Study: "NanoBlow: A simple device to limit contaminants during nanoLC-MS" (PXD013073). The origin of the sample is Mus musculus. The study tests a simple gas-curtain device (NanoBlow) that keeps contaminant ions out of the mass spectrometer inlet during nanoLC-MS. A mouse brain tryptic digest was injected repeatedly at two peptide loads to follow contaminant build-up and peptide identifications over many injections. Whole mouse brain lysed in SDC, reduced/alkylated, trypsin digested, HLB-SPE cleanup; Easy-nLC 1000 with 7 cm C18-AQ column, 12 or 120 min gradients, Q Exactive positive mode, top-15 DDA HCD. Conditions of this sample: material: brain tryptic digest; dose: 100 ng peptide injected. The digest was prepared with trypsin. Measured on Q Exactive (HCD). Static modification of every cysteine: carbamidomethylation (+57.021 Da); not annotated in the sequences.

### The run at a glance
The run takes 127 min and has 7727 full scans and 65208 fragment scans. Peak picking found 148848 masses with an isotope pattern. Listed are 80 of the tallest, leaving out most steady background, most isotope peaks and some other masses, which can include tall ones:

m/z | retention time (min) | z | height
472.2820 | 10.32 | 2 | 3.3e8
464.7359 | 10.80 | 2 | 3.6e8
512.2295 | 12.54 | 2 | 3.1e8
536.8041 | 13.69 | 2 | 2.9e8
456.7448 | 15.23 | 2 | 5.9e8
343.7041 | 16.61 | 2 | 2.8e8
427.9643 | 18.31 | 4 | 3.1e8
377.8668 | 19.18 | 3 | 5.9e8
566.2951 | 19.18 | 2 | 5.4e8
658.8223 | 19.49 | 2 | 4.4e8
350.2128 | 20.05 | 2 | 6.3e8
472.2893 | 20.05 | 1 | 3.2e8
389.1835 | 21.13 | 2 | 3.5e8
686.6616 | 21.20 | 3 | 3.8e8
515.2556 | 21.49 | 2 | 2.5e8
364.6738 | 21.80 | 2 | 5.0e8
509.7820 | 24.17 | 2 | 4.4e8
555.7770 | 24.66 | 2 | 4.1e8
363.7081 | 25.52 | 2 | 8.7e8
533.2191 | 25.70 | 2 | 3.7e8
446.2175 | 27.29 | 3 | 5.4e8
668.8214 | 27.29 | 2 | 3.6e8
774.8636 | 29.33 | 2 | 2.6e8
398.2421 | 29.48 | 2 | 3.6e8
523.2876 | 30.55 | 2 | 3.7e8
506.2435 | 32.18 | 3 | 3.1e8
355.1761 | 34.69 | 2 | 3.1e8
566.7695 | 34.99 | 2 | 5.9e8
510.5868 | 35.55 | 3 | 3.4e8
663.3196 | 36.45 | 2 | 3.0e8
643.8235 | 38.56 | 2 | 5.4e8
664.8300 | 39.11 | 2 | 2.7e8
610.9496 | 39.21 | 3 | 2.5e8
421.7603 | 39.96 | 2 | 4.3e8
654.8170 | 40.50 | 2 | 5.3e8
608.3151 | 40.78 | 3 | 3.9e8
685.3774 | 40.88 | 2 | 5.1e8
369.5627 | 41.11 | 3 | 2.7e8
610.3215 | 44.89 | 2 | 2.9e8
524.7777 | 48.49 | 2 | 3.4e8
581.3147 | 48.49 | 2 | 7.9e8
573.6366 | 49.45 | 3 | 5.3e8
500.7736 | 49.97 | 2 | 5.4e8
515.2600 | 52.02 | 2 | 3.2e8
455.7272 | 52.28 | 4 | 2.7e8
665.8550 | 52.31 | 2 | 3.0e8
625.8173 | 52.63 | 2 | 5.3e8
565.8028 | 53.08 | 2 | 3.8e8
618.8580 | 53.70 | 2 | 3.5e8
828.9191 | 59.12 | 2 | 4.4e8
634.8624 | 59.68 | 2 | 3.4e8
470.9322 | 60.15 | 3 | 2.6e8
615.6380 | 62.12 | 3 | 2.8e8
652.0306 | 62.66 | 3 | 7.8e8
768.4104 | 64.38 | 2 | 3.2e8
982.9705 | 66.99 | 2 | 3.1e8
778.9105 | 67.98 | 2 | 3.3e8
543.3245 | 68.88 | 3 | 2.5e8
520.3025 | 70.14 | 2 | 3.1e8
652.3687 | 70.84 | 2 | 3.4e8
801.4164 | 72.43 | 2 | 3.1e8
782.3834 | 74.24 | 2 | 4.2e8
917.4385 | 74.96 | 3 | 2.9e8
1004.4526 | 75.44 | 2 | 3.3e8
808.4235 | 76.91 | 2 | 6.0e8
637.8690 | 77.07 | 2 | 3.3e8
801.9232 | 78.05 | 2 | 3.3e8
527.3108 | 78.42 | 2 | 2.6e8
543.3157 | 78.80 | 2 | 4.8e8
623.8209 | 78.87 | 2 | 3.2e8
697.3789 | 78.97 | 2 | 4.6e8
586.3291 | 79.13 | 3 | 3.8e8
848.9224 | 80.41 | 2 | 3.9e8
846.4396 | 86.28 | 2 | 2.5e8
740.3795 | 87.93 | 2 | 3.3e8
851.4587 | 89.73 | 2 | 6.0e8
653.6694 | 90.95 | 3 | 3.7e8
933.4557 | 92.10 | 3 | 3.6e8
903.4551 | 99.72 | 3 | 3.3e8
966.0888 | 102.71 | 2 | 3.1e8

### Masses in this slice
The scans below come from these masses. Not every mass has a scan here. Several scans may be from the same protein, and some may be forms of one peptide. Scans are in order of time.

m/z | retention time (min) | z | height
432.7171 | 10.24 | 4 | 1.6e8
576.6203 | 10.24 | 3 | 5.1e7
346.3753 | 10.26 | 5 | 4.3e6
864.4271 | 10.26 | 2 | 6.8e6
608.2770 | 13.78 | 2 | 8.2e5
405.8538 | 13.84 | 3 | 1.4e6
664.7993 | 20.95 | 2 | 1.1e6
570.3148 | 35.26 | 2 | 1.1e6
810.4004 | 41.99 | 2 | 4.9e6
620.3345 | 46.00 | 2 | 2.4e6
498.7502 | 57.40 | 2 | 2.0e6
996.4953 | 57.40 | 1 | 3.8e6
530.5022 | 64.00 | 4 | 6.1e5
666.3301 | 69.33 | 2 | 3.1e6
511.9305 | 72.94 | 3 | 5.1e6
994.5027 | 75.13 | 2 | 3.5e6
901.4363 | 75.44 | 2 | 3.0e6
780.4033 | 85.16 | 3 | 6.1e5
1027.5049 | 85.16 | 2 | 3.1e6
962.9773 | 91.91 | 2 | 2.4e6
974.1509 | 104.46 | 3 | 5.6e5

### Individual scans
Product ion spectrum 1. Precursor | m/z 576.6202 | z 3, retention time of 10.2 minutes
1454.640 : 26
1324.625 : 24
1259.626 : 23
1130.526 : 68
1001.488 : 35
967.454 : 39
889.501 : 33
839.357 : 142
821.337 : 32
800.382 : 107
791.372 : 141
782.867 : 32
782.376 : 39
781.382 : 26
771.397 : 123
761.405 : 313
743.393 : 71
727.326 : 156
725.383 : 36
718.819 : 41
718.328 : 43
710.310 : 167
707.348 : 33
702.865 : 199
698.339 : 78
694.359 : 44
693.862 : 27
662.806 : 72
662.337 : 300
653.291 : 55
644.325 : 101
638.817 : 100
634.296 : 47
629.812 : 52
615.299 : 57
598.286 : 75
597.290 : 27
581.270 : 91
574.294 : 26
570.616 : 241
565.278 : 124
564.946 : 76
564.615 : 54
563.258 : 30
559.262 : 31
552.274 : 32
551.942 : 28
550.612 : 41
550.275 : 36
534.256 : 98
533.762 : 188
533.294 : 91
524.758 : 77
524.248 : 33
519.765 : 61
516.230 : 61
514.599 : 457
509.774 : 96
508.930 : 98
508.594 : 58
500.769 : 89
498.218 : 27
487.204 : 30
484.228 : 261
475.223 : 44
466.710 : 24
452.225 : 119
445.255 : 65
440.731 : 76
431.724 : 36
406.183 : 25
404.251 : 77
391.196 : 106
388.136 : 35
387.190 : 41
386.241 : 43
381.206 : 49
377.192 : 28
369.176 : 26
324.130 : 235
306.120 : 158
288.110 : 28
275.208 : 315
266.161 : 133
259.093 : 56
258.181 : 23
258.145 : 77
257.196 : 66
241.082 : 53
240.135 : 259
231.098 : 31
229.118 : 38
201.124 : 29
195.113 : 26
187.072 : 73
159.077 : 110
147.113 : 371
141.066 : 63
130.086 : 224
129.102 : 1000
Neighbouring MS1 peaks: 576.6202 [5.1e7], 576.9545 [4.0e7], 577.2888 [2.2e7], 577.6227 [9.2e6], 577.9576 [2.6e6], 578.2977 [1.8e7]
Explained peaks:
- y1 +K, 147.113
- y4 +KEE, 533.294
- y5 +E, 662.337
- y6 +V, 761.405
- y6^2, 381.206
- b2 +LD, 229.118
- b13^2, 791.372
- y1-H2O, 129.102
- y1-NH3, 130.086
- y2-H2O, 258.145
- y3-H2O, 387.190
- y5-H2O, 644.325
- y6-H2O, 743.393
- a2, 201.124
- p-H2O^3, 570.616
- int. EKEE, 516.230
Best hit: LDDYFIAEVEKEEK (0.85)
From: YLP motif-containing protein 1 (Ylpm1, Q9R0I7)

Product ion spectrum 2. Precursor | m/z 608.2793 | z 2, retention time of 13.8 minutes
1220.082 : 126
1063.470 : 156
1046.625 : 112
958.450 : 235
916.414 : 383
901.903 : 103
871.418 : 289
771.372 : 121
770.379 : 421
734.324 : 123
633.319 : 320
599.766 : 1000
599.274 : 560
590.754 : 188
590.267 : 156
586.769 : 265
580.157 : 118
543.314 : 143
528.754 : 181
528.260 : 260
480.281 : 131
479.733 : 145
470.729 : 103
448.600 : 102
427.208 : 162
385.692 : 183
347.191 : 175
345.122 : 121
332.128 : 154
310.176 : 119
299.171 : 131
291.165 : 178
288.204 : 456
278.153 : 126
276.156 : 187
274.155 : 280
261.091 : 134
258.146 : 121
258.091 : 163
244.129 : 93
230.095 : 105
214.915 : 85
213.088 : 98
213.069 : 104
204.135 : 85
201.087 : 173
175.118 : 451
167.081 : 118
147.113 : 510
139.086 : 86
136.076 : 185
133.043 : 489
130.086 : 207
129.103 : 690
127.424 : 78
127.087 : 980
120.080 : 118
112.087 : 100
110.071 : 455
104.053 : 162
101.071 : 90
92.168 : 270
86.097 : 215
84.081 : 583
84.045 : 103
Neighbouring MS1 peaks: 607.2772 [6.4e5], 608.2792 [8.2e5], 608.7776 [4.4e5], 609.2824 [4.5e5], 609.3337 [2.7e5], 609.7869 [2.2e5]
Explained peaks:
- y1 +R, 175.118
- y2 +L, 288.204
- y5 +SEE, 633.319
- y6 +H, 770.379
- y6^2, 385.692
- y7 +T, 871.418
- y8 +S, 958.450
- y8^2, 479.733
- y9^2 +P, 528.260
- b2 +CP, 258.091
- b3 +S, 345.122
- y7-H2O^2, 427.208
- y8-H2O^2, 470.729
- a1, 133.043
- a2, 230.095
- p-H2O^2, 599.274
- p-NH3^2, 599.766
- immonium E-H2O, 84.045
- immonium L/I, 86.097
- immonium H, 110.071
- immonium R-NH3, 112.087
Best hit: CPSTHSEELR (0.99)
From: Glutamate--cysteine ligase regulatory subunit (Gclm, O09172)

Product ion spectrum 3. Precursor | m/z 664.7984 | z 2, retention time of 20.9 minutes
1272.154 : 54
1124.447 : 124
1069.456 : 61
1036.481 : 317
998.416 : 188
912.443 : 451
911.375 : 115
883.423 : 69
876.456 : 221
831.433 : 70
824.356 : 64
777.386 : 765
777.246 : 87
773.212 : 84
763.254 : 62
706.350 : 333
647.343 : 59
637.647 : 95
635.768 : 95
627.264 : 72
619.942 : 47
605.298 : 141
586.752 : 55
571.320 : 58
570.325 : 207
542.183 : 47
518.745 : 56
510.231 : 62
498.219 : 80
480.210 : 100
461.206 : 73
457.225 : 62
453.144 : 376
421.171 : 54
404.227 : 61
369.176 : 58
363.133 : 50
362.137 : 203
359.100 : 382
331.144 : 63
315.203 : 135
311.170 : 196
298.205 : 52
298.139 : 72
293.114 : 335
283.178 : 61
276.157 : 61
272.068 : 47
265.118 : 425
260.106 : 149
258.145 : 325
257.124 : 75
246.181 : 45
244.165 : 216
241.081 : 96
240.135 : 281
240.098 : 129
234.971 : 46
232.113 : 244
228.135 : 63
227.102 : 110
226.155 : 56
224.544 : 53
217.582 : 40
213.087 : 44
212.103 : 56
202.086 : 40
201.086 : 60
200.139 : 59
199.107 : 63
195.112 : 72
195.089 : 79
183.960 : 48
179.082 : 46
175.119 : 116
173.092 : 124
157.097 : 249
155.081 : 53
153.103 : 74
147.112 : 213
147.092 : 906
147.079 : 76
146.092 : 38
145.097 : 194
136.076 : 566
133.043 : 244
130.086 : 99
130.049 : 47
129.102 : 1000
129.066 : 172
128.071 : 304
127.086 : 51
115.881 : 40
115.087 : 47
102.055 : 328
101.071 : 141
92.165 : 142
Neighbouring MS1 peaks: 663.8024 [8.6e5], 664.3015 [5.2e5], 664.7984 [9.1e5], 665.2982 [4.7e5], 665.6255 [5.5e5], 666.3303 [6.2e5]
Explained peaks:
- y1 +R, 175.119
- y4 +AGT, 404.227
- y6 +NS, 605.298
- y7 +T, 706.350
- y8 +A, 777.386
- y9 +V, 876.456
- y10 +C, 1036.481
- y10^2, 518.745
- b2 +YE, 293.114
- b3 +C, 453.144
- y10-NH3^2, 510.231
- a2, 265.118
- int. CVA, 331.144
- immonium E, 102.055
- immonium C(cam), 133.043
- immonium Y, 136.076
Best hit: YECVATNSAGTR (0.99)
From: Receptor-type tyrosine-protein phosphatase delta (Ptprd, Q64487) (or a close relative)

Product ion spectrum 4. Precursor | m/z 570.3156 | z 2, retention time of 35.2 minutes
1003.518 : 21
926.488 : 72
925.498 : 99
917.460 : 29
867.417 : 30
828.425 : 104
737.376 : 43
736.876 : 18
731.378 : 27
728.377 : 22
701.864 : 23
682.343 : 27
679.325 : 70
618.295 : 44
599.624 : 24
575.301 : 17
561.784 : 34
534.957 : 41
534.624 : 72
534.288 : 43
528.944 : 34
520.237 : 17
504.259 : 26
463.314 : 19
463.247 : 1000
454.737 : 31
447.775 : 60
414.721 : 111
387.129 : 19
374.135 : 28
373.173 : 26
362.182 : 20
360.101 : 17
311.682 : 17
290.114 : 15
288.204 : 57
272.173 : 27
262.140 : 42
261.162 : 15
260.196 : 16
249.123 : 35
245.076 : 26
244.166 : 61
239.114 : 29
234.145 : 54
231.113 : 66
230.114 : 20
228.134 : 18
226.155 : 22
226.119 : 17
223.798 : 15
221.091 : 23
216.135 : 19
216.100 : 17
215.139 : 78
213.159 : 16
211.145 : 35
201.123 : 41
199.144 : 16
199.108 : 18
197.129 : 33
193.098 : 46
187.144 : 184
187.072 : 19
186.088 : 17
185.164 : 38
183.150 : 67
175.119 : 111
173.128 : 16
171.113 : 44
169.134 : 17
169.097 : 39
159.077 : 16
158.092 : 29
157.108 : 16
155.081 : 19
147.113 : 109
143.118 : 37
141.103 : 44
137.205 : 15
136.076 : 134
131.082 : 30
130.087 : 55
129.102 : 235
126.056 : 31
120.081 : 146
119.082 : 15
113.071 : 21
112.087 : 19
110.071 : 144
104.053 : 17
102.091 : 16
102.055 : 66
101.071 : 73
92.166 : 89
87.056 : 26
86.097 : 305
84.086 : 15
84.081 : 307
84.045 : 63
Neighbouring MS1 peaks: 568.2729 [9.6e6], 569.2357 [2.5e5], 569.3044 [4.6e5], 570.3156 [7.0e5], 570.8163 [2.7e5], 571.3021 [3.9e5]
Explained peaks:
- y1 +R, 175.119
- y5, 504.259
- y6 +N, 618.295
- y7 +L, 731.378
- y8 +P, 828.425
- y8^2, 414.721
- y9 +P, 925.498
- y9^2, 463.247
- b2 +TL, 215.139
- y1-H2O, 157.108
- y1-NH3, 158.092
- y9-NH3^2, 454.737
- b2-H2O, 197.129
- a2, 187.144
- immonium Q-NH3, 84.045
- immonium L/I, 86.097
- immonium N, 87.056
- immonium Q, 101.071
- immonium R-NH3, 112.087
Best hit: TLPPLNGGQSR (0.99)
From: Adenylate kinase isoenzyme 5 (Ak5, Q920P5)

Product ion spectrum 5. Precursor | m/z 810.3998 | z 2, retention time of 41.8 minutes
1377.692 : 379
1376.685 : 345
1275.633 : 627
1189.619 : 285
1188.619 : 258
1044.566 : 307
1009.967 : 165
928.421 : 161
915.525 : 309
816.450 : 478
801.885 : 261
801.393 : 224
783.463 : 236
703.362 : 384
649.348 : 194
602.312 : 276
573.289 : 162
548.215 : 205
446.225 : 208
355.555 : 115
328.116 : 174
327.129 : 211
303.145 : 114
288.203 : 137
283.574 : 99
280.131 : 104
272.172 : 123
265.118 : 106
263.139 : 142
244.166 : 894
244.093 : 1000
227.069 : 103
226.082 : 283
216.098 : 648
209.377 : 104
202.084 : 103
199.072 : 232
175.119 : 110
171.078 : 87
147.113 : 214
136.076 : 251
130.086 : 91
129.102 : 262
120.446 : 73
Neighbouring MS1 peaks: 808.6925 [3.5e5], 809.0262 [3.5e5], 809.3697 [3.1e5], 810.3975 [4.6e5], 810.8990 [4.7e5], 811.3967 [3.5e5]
Explained peaks:
- y1 +K, 147.113
- y2 +P, 244.166
- y4 +SD, 446.225
- y6 +GV, 602.312
- y7 +T, 703.362
- y8 +L, 816.450
- y9 +V, 915.525
- y10 +E, 1044.566
- y12 +GS, 1188.619
- y13 +S, 1275.633
- y14 +T, 1376.685
- b2 +NE, 244.093
- y1-H2O, 129.102
- y1-NH3, 130.086
- b2-H2O, 226.082
- b2-NH3, 227.069
- b3-H2O, 327.129
- b3-NH3, 328.116
- a2, 216.098
- p-H2O^2, 801.393
- p-NH3^2, 801.885
- y12 13C, 1189.619
- y14 13C, 1377.692
Best hit: NETSGSEVLTGVSDPK (0.99)
From: Gamma-aminobutyric acid receptor subunit beta-1 (Gabrb1, P50571)

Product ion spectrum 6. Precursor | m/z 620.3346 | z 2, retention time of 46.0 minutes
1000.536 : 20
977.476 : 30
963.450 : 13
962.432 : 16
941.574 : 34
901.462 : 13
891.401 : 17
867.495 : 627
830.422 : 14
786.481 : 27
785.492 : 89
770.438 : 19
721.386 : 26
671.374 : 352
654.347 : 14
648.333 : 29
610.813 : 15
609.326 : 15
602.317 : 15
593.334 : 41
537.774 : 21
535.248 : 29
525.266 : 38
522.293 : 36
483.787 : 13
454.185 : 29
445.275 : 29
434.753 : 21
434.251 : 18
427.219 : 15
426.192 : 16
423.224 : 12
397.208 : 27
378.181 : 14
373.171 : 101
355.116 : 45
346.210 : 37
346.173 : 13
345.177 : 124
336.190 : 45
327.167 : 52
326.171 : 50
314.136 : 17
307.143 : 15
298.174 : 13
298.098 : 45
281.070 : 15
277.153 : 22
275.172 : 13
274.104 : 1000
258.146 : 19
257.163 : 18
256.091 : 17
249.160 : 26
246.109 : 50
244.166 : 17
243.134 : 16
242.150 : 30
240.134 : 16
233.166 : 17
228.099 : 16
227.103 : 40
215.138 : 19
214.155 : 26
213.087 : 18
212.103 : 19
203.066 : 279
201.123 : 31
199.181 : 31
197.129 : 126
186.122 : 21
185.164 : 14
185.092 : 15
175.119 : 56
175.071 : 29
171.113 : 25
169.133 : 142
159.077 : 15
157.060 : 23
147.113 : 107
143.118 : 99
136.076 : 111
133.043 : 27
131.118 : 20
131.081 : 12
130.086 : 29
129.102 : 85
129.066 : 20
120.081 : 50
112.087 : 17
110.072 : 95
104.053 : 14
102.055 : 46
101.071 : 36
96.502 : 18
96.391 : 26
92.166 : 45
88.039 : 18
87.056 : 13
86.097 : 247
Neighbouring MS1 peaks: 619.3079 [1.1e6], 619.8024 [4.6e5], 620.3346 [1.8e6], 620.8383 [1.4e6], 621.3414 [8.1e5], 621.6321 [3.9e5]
Explained peaks:
- y1 +K, 147.113
- y2 +Q, 275.172
- y3 +A, 346.210
- y4 +V, 445.275
- y6 +PE, 671.374
- y6^2, 336.190
- y7 +V, 770.438
- y8 +P, 867.495
- y8^2, 434.251
- y9^2 +V, 483.787
- b2 +SD, 203.066
- b3 +A, 274.104
- b4 +V, 373.171
- y1-H2O, 129.102
- y1-NH3, 130.086
- y2-H2O, 257.163
- y2-NH3, 258.146
- y6-NH3, 654.347
- b3-H2O, 256.091
- b7-H2O, 648.333
- a2, 175.071
- a3, 246.109
- a4, 345.177
- int. AV-CO, 143.118
- int. VP-CO, 169.133
- int. AV, 171.113
- int. VP, 197.129
- int. PE, 227.103
- int. VPE, 326.171
- int. PEVA, 397.208
- int. PVPE, 423.224
- int. PVPEV, 522.293
- int. PEVAQ, 525.266
- int. PVPEVA, 593.334
- immonium D, 88.039
- immonium Q, 101.071
- immonium E, 102.055
Best hit: SDAVPVPEVAQK (0.99)
From: Neurabin-1 (Ppp1r9a, H3BJD6)

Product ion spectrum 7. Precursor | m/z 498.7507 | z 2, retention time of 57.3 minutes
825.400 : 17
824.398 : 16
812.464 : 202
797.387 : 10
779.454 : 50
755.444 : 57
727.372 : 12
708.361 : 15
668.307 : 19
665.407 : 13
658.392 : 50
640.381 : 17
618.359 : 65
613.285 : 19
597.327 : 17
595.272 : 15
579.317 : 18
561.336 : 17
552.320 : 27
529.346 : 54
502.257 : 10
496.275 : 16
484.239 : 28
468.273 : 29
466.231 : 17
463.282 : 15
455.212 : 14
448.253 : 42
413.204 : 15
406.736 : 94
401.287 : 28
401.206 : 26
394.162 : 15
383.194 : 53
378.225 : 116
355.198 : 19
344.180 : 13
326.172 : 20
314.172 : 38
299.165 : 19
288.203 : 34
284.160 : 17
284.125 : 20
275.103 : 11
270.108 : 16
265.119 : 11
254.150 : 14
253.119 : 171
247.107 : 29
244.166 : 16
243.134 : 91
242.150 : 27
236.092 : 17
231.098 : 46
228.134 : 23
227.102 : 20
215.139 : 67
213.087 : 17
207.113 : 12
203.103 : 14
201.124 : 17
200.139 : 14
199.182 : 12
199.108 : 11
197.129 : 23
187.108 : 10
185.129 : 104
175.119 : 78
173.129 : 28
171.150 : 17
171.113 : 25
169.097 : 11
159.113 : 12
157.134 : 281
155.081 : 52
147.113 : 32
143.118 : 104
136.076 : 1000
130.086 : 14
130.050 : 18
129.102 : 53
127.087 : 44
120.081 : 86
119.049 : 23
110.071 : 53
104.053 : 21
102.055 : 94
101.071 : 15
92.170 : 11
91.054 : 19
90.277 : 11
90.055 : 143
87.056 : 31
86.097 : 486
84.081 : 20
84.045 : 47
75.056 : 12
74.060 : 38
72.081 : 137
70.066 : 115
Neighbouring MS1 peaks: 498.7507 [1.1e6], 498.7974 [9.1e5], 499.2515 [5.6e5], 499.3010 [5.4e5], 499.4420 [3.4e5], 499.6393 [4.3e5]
Explained peaks:
- y1 +A, 90.055
- y2 +Y, 253.119
- b2 +LE, 243.134
- b3 +A, 314.172
- b4 +S, 401.206
- b4-H2O, 383.194
- b5-H2O, 496.275
- b6-H2O, 597.327
- a2, 215.139
- int. ITE-H2O, 326.172
- int. ITE, 344.180
- int. TEY, 394.162
- immonium T, 74.060
- immonium E-H2O, 84.045
- immonium L/I, 86.097
- immonium E, 102.055
- immonium Y, 136.076
Best hit: LEASITEYA (0.98)
From: Thioredoxin (Txn, P10639)
Probably co-isolated: ALGPEQLLR [z=2] - y1 175.119, b2 185.129, b3 242.150, y2 288.203, y3 401.287, y4 529.346, y5 658.392, y6 755.444, y7 812.464

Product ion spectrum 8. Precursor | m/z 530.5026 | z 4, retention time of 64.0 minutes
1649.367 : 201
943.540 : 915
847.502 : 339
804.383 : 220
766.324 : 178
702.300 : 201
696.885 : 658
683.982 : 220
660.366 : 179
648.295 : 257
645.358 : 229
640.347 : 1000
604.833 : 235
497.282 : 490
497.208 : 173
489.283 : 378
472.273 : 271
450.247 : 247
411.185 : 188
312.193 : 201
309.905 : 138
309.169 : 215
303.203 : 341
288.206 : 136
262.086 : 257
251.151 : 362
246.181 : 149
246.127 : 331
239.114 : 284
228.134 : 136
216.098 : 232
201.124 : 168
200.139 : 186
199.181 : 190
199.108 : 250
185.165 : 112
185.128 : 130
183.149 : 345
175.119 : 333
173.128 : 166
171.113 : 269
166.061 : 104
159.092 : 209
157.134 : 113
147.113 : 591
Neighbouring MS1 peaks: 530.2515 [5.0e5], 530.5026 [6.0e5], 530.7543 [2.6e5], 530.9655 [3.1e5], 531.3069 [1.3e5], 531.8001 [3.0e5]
Explained peaks:
- y1 +K, 147.113
- y2 +V, 246.181
- y3 +G, 303.203
- y4 +W, 489.283
- y13^2, 804.383
- b2 +TC, 262.086
- b12^2, 766.324
- int. CIH, 411.185
- immonium W, 159.092
Best hit: TCIHTFFDHQ(deam)DQVWGVK (0.65) / TCIHTFFDHQDQ(deam)VWGVK (0.15) / TCIHTFFDHQDQVWGVK with an M+1 precursor (0.05)
From: Superkiller complex protein 8 (Skic8, Q9ERF3)

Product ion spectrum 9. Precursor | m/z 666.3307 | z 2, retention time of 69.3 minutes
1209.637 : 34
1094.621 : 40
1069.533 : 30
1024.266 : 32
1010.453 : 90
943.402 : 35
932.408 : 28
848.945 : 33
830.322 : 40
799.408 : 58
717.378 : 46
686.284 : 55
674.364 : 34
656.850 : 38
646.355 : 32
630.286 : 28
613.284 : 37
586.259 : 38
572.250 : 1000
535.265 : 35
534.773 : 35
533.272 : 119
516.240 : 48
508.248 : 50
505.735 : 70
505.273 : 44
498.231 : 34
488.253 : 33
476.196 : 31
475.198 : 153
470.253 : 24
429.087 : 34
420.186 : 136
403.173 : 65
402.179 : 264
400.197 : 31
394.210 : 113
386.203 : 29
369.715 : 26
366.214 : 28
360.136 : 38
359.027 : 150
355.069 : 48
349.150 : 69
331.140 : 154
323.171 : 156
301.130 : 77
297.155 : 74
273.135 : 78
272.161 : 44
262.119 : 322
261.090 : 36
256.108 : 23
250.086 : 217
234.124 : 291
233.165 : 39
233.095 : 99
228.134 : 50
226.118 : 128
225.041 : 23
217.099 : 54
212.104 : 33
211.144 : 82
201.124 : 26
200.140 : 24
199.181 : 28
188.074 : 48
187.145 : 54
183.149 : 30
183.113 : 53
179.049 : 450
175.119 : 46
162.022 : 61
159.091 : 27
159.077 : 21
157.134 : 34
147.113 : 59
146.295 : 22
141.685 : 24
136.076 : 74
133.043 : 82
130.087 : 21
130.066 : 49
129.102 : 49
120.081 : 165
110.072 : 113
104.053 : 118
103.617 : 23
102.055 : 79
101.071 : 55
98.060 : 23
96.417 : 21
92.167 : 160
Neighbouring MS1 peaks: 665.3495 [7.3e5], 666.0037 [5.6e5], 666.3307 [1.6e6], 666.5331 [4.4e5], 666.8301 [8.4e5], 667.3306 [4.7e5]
Explained peaks:
- y1 +C, 179.049
- y2 +A, 250.086
- y4 +PQ, 475.198
- y5 +P, 572.250
- b2 +NF, 262.119
- b3 +S, 349.150
- b4 +A, 420.186
- b5 +I, 533.272
- b6 +I, 646.355
- y3-H2O, 360.136
- b3-H2O, 331.140
- b4-H2O, 402.179
- b5-NH3, 516.240
- a2, 234.124
- int. SA, 159.077
- int. IN-CO, 200.140
- int. NP, 212.104
- int. PQ, 226.118
- int. IN, 228.134
- int. SAI, 272.161
- int. PQA, 297.155
- int. PPQ, 323.171
- int. PPQA, 394.210
- immonium Q, 101.071
- immonium F, 120.081
- immonium C(cam), 133.043
Best hit: NFSAIINPPQAC (0.99)
From: Dihydrolipoyllysine-residue acetyltransferase component of pyruvate dehydrogenase complex, mitochondrial (Dlat, Q8BMF4)

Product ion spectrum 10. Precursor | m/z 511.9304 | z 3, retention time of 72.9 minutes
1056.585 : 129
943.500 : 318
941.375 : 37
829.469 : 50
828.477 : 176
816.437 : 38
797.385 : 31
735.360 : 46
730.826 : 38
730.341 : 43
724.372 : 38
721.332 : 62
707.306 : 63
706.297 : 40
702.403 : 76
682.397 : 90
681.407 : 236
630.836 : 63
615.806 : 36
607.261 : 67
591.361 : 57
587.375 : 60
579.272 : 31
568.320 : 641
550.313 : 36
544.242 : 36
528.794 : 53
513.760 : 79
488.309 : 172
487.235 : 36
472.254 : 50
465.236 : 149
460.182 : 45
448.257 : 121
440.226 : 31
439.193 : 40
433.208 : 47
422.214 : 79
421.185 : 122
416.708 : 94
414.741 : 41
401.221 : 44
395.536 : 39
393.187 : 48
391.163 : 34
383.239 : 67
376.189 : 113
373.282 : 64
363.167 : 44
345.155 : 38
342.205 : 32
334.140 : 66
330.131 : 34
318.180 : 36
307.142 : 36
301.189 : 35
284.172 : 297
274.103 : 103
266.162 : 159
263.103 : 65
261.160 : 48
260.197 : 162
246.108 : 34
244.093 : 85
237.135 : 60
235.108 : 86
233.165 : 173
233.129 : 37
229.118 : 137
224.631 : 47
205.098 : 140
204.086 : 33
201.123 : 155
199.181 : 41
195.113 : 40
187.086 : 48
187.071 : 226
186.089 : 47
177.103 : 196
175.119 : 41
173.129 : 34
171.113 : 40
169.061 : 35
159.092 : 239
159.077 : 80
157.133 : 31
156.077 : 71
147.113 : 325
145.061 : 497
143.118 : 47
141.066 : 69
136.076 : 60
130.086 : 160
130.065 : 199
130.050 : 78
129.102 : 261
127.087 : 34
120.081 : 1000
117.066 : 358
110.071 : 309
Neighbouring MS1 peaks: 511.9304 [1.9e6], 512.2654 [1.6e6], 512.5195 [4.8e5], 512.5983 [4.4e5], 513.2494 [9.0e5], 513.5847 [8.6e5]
Explained peaks:
- y1 +K, 147.113
- y2 +H, 284.172
- y3 +V, 383.239
- y5 +GQ, 568.320
- y6 +I, 681.407
- y7 +F, 828.477
- y7^2, 414.741
- y8 +D, 943.500
- y8^2, 472.254
- y9 +I, 1056.585
- y9^2, 528.794
- y11^2 +GF, 630.836
- b2 +SG, 145.061
- b3 +E, 274.103
- b7, 706.297
- y1-H2O, 129.102
- y1-NH3, 130.086
- y2-H2O, 266.162
- b5-H2O, 460.182
- a2, 117.066
- a3, 246.108
- int. IG-CO, 143.118
- int. GE-CO, 159.077
- int. GE-H2O, 169.061
- int. IG, 171.113
- int. GF-CO, 177.103
- int. GQ, 186.089
- int. GE, 187.071
- int. ID-CO, 201.123
- int. GF, 205.098
- int. ID, 229.118
- int. FI-CO, 233.165
- int. DF-CO, 235.108
- int. VH, 237.135
- int. GEG, 244.093
- int. FI, 261.160
- int. DF, 263.103
- int. GFI, 318.180
- int. EGF, 334.140
- int. FID, 376.189
- int. GEGF, 391.163
- int. GQVH, 422.214
- int. GFID, 433.208
- immonium H, 110.071
- immonium F, 120.081
Best hit: SGEGFIDFIGQVHK (0.99)
From: Receptor-type tyrosine-protein phosphatase delta (Ptprd, Q64487) (or a close relative)

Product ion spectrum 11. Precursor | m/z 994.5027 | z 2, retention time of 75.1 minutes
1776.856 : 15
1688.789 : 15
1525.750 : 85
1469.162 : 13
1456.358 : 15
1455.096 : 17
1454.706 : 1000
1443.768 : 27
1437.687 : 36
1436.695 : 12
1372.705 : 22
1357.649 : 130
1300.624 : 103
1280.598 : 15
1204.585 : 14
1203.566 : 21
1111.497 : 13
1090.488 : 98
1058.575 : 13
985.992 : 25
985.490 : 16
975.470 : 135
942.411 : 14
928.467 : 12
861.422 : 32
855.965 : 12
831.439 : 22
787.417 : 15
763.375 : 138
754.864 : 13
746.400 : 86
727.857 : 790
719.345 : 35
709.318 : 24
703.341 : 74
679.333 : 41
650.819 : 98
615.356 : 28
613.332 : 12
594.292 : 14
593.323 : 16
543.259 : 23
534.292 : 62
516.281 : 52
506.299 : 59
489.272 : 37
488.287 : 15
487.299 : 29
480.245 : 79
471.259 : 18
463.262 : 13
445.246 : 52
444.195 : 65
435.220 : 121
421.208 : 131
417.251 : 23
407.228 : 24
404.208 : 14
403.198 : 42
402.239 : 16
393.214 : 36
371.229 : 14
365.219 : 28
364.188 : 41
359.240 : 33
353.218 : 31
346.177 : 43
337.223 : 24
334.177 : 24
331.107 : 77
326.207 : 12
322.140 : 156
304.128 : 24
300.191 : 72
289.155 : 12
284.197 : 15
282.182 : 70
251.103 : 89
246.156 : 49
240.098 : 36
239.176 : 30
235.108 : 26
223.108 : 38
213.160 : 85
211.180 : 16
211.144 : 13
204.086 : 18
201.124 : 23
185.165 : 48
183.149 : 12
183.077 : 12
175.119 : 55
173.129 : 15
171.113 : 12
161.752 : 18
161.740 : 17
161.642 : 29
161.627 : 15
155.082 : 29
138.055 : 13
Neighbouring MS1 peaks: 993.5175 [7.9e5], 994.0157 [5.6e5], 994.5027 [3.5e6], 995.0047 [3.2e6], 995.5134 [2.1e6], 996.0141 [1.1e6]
Explained peaks:
- y1 +R, 175.119
- y2 +A, 246.156
- y3 +L, 359.240
- y4 +Q, 487.299
- y5 +Q, 615.356
- y6 +M, 746.400
- y7 +D, 861.422
- y8 +N, 975.470
- y9 +D, 1090.488
- y10 +L, 1203.566
- y11 +P, 1300.624
- y11^2, 650.819
- y12 +G, 1357.649
- y12^2, 679.333
- y13 +P, 1454.706
- y13^2, 727.857
- y14 +A, 1525.750
- y14^2, 763.375
- y15 +Y, 1688.789
- b2 +VL, 213.160
- b3 +S, 300.191
- b4 +Y, 463.262
- b5 +A, 534.292
- y13-H2O, 1436.695
- y13-NH3, 1437.687
- y13-NH3^2, 719.345
- y14-NH3^2, 754.864
- b3-H2O, 282.182
- b4-H2O, 445.246
- b5-H2O, 516.281
- b6-H2O, 613.332
- a2, 185.165
- a5, 506.299
- p-H2O^2, 985.490
- p-NH3^2, 985.992
- int. PG, 155.082
- int. LS-CO, 173.129
- int. PL-CO, 183.149
- int. LS, 201.124
- int. PL, 211.144
- int. SY-CO, 223.108
- int. YA, 235.108
- int. SY, 251.103
- int. SYA-H2O, 304.128
- int. SYA, 322.140
- int. LSY-H2O, 346.177
- int. LSY, 364.188
- int. PGPL, 365.219
- int. PGPLD, 480.245
- int. PGPLDN, 594.292
Best hit: VLSYAPGPLDNDMQQLAR (0.99)
From: Sepiapterin reductase (Spr, Q64105)

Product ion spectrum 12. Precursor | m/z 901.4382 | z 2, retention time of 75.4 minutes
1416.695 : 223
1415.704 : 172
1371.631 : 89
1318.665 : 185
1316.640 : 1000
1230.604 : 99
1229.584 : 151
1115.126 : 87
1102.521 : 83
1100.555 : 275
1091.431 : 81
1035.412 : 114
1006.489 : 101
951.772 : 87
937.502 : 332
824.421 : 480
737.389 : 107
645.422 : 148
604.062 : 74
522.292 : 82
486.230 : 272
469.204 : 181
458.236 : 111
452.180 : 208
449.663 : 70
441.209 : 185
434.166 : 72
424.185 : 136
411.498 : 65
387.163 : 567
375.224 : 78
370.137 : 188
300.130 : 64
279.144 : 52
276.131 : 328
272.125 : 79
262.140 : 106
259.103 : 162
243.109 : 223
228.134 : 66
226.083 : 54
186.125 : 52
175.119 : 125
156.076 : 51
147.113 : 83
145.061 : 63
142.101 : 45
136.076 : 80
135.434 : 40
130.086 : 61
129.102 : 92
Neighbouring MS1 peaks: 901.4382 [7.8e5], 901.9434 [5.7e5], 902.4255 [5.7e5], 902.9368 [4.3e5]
Explained peaks:
- y1 +K, 147.113
- y2 +D, 262.140
- y3 +L, 375.224
- y4 +F, 522.292
- y6 +NT, 737.389
- y7 +S, 824.421
- y8 +I, 937.502
- y9 +Y, 1100.555
- y11 +SE, 1316.640
- y12 +V, 1415.704
- b2 +SG, 145.061
- b3 +N, 259.103
- b4 +Q, 387.163
- b5 +V, 486.230
- y1-H2O, 129.102
- y1-NH3, 130.086
- b4-NH3, 370.137
- b5-NH3, 469.204
- a5, 458.236
- int. QV, 228.134
- int. NQ, 243.109
- int. GNQ, 300.130
- immonium Y, 136.076
- y12 13C, 1416.695
Best hit: SGNQVSEYISNTFLDK (0.99)
From: 3',5'-cyclic-AMP phosphodiesterase 4D (Pde4d, Q01063) (or a close relative)

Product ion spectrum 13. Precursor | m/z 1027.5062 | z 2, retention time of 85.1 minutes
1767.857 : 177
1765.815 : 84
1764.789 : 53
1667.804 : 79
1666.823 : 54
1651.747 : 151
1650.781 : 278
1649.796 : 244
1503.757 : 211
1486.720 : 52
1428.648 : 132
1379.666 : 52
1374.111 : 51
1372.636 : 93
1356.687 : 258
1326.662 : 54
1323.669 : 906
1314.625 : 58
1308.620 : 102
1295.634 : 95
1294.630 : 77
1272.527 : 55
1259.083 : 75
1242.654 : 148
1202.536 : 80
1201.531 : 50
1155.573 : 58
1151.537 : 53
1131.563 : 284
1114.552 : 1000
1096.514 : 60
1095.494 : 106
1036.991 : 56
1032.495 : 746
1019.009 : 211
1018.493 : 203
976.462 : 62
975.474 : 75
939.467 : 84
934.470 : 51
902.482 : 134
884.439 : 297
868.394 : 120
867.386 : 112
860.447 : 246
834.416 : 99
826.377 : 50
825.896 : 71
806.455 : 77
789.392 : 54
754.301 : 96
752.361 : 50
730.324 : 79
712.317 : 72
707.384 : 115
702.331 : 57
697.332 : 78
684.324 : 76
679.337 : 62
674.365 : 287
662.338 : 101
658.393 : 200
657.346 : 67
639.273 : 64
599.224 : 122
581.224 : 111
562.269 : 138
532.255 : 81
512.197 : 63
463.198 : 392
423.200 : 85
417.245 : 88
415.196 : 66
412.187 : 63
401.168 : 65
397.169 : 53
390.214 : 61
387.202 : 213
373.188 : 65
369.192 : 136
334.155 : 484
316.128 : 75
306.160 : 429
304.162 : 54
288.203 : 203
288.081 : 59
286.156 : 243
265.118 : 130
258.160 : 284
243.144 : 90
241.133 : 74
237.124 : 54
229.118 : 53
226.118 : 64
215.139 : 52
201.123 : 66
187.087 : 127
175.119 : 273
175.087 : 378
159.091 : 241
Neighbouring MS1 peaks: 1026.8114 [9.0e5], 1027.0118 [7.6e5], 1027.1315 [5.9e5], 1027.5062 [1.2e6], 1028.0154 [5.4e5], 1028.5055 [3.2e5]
Explained peaks:
- y1 +R, 175.119
- y2 +L, 288.203
- y3 +E, 417.245
- y5 +AW, 674.365
- y6 +D, 789.392
- y7 +I, 902.482
- y9 +PD, 1114.552
- y10 +K, 1242.654
- y11 +N, 1356.687
- y12 +F, 1503.757
- y13 +Y, 1666.823
- y14 +T, 1767.857
- y14^2, 884.439
- b2 +WV, 286.156
- b3 +T, 387.202
- b5 +YF, 697.332
- b7 +NK, 939.467
- b9 +PD, 1151.537
- b11 +ID, 1379.666
- b14 +AWE, 1765.815
- y5-NH3, 657.346
- y12-NH3, 1486.720
- y13-NH3, 1649.796
- b3-H2O, 369.192
- b4-H2O, 532.255
- b5-H2O, 679.337
- a2, 258.160
- p-NH3^2, 1018.493
- int. FNK, 390.214
- int. TYF, 412.187
- immonium W, 159.091
Best hit: WVTYFNKPDIDAWELR with an M+1 precursor (0.90)
From: Cytochrome c oxidase subunit 5A, mitochondrial (Cox5a, P12787)

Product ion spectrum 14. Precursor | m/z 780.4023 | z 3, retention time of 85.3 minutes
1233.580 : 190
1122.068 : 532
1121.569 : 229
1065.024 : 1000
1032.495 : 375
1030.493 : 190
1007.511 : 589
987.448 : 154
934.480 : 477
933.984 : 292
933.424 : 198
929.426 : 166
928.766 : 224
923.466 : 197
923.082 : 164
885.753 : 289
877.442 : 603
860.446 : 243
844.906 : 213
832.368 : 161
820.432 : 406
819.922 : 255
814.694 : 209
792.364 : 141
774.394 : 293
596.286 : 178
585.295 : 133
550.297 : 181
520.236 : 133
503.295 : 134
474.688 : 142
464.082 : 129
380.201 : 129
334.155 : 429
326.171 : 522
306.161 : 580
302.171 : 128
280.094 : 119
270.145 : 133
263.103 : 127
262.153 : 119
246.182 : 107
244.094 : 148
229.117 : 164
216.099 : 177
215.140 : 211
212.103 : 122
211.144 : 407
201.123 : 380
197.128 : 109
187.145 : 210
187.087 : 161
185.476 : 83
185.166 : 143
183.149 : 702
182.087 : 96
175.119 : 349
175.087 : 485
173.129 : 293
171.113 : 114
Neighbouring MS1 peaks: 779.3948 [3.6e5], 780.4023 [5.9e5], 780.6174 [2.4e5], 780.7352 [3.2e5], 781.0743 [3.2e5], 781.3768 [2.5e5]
Explained peaks:
- y1 +R, 175.119
- y2 +S, 262.153
- y4 +EE, 520.236
- y7 +PQS, 832.368
- y8 +T, 933.424
- y9 +P, 1030.493
- y14^2, 819.922
- y15^2 +D, 877.442
- y16^2 +L, 933.984
- y17^2 +F, 1007.511
- y18^2 +D, 1065.024
- y19^2 +L, 1121.569
- b2 +PL, 211.144
- b3 +D, 326.171
- b9^2, 550.297
- a2, 183.149
- p-H2O^3, 774.394
- y16^2 13C, 934.480
- y19^2 13C, 1122.068
Best hit: PLDFLDLERPLPTPQSEESR (0.99)
From: Mitochondrial fission factor (Mff, Q6PCP5)

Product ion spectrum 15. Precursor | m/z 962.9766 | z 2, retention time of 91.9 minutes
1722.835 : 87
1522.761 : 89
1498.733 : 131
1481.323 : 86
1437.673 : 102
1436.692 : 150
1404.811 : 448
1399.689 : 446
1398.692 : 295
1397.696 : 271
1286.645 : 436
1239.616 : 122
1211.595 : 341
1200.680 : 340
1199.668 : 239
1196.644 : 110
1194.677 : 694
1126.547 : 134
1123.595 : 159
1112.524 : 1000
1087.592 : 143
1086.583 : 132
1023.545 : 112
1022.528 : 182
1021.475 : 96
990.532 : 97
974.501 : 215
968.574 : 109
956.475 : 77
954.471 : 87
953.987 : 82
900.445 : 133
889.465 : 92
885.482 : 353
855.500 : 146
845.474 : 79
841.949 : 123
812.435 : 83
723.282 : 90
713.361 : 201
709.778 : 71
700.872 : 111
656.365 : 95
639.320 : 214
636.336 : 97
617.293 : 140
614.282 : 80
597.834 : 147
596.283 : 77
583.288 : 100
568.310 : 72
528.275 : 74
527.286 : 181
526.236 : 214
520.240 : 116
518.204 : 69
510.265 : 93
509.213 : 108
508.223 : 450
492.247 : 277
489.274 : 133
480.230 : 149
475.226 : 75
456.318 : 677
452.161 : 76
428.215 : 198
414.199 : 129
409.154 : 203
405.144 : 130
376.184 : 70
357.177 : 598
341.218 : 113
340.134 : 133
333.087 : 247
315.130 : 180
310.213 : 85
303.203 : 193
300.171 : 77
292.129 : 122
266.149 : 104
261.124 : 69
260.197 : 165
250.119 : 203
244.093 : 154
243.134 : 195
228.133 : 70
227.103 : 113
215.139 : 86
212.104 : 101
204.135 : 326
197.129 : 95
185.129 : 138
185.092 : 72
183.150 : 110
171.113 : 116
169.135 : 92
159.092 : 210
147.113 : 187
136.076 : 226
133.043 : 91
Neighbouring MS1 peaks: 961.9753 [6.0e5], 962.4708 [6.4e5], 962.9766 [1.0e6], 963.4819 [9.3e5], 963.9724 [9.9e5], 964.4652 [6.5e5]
Explained peaks:
- y1 +K, 147.113
- y3 +ND, 376.184
- y4 +L, 489.274
- y5 +F, 636.336
- y7 +TY, 900.445
- y9 +PD, 1112.524
- y10 +V, 1211.595
- b2 +VA, 171.113
- b4 +DQ, 414.199
- b5 +L, 527.286
- b6 +W, 713.361
- b7 +V, 812.435
- immonium Y, 136.076
- immonium W, 159.092
Best hit: VADQLWVPDTYFLNDK with an M+1 precursor (0.90)
From: Gamma-aminobutyric acid receptor subunit beta-1 (Gabrb1, P50571) (or a close relative)

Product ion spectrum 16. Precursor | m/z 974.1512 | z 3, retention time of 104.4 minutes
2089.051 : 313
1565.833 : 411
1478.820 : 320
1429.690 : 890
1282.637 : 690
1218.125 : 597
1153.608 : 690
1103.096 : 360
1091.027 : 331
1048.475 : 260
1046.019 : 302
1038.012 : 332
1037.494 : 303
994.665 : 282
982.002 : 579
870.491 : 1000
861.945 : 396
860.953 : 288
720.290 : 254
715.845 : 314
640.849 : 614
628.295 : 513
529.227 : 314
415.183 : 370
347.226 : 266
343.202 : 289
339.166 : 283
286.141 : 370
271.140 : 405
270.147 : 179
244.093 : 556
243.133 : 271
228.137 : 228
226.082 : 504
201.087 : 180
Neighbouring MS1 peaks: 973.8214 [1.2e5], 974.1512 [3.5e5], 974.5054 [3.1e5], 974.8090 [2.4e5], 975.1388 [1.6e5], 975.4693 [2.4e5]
Explained peaks:
- y3 +SLK, 347.226
- y15^2, 860.953
- y17^2 +LE, 982.002
- y20^2 +TLQ(deam), 1153.608
- y21^2 +E, 1218.125
- y22^2 +E, 1282.637
- b2 +EN, 244.093
- y18-NH3^2, 1038.012
- b2-H2O, 226.082
- b3-H2O, 339.166
Best hit: ENLEETLQ(deam)LEIENCKEEIASISSLK (0.75)
From: Rab GTPase-binding effector protein 1 (Rabep1, O35551), if the peptide is right

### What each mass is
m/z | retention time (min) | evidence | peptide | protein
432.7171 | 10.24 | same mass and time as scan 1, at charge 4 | LDDYFIAEVEKEEK | Ylpm1
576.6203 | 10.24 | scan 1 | LDDYFIAEVEKEEK | Ylpm1
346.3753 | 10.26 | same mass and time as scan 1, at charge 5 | LDDYFIAEVEKEEK | Ylpm1
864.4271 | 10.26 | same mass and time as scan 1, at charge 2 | LDDYFIAEVEKEEK | Ylpm1
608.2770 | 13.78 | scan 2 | CPSTHSEELR | Gclm
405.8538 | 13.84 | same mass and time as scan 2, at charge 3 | CPSTHSEELR | Gclm
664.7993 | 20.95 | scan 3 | YECVATNSAGTR | Ptprd (or a close relative)
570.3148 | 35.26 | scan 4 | TLPPLNGGQSR | Ak5
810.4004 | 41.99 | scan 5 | NETSGSEVLTGVSDPK | Gabrb1
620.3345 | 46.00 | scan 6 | SDAVPVPEVAQK | Ppp1r9a
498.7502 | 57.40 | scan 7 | LEASITEYA | Txn
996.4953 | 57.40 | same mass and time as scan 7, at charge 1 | LEASITEYA | Txn
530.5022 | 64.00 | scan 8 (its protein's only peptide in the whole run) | TCIHTFFDHQ(deam)DQVWGVK (modification uncertain) | Skic8 (rests on one peptide)
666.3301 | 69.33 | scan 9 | NFSAIINPPQAC | Dlat
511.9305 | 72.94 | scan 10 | SGEGFIDFIGQVHK | Ptprd (or a close relative)
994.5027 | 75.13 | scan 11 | VLSYAPGPLDNDMQQLAR | Spr
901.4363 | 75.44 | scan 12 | SGNQVSEYISNTFLDK | Pde4d (or a close relative)
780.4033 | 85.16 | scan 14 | PLDFLDLERPLPTPQSEESR | Mff
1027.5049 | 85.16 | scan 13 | WVTYFNKPDIDAWELR with an M+1 precursor | Cox5a
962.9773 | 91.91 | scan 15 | VADQLWVPDTYFLNDK with an M+1 precursor | Gabrb1 (or a close relative)
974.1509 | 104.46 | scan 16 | ENLEETLQ(deam)LEIENCKEEIASISSLK (uncertain) | Rabep1, if the peptide is right

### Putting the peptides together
- Scans 3 and 10: 2 peptides of Receptor-type tyrosine-protein phosphatase delta (Ptprd, Q64487). These scans cover residues 205-216 and 1816-1829 of its 1912 residues. Each could also come from a close relative.
- Scans 5 and 15: 2 peptides of Gamma-aminobutyric acid receptor subunit beta-1 (Gabrb1, P50571). These scans cover residues 112-127 and 376-391 of its 474 residues. 1 of the peptides could also come from a close relative.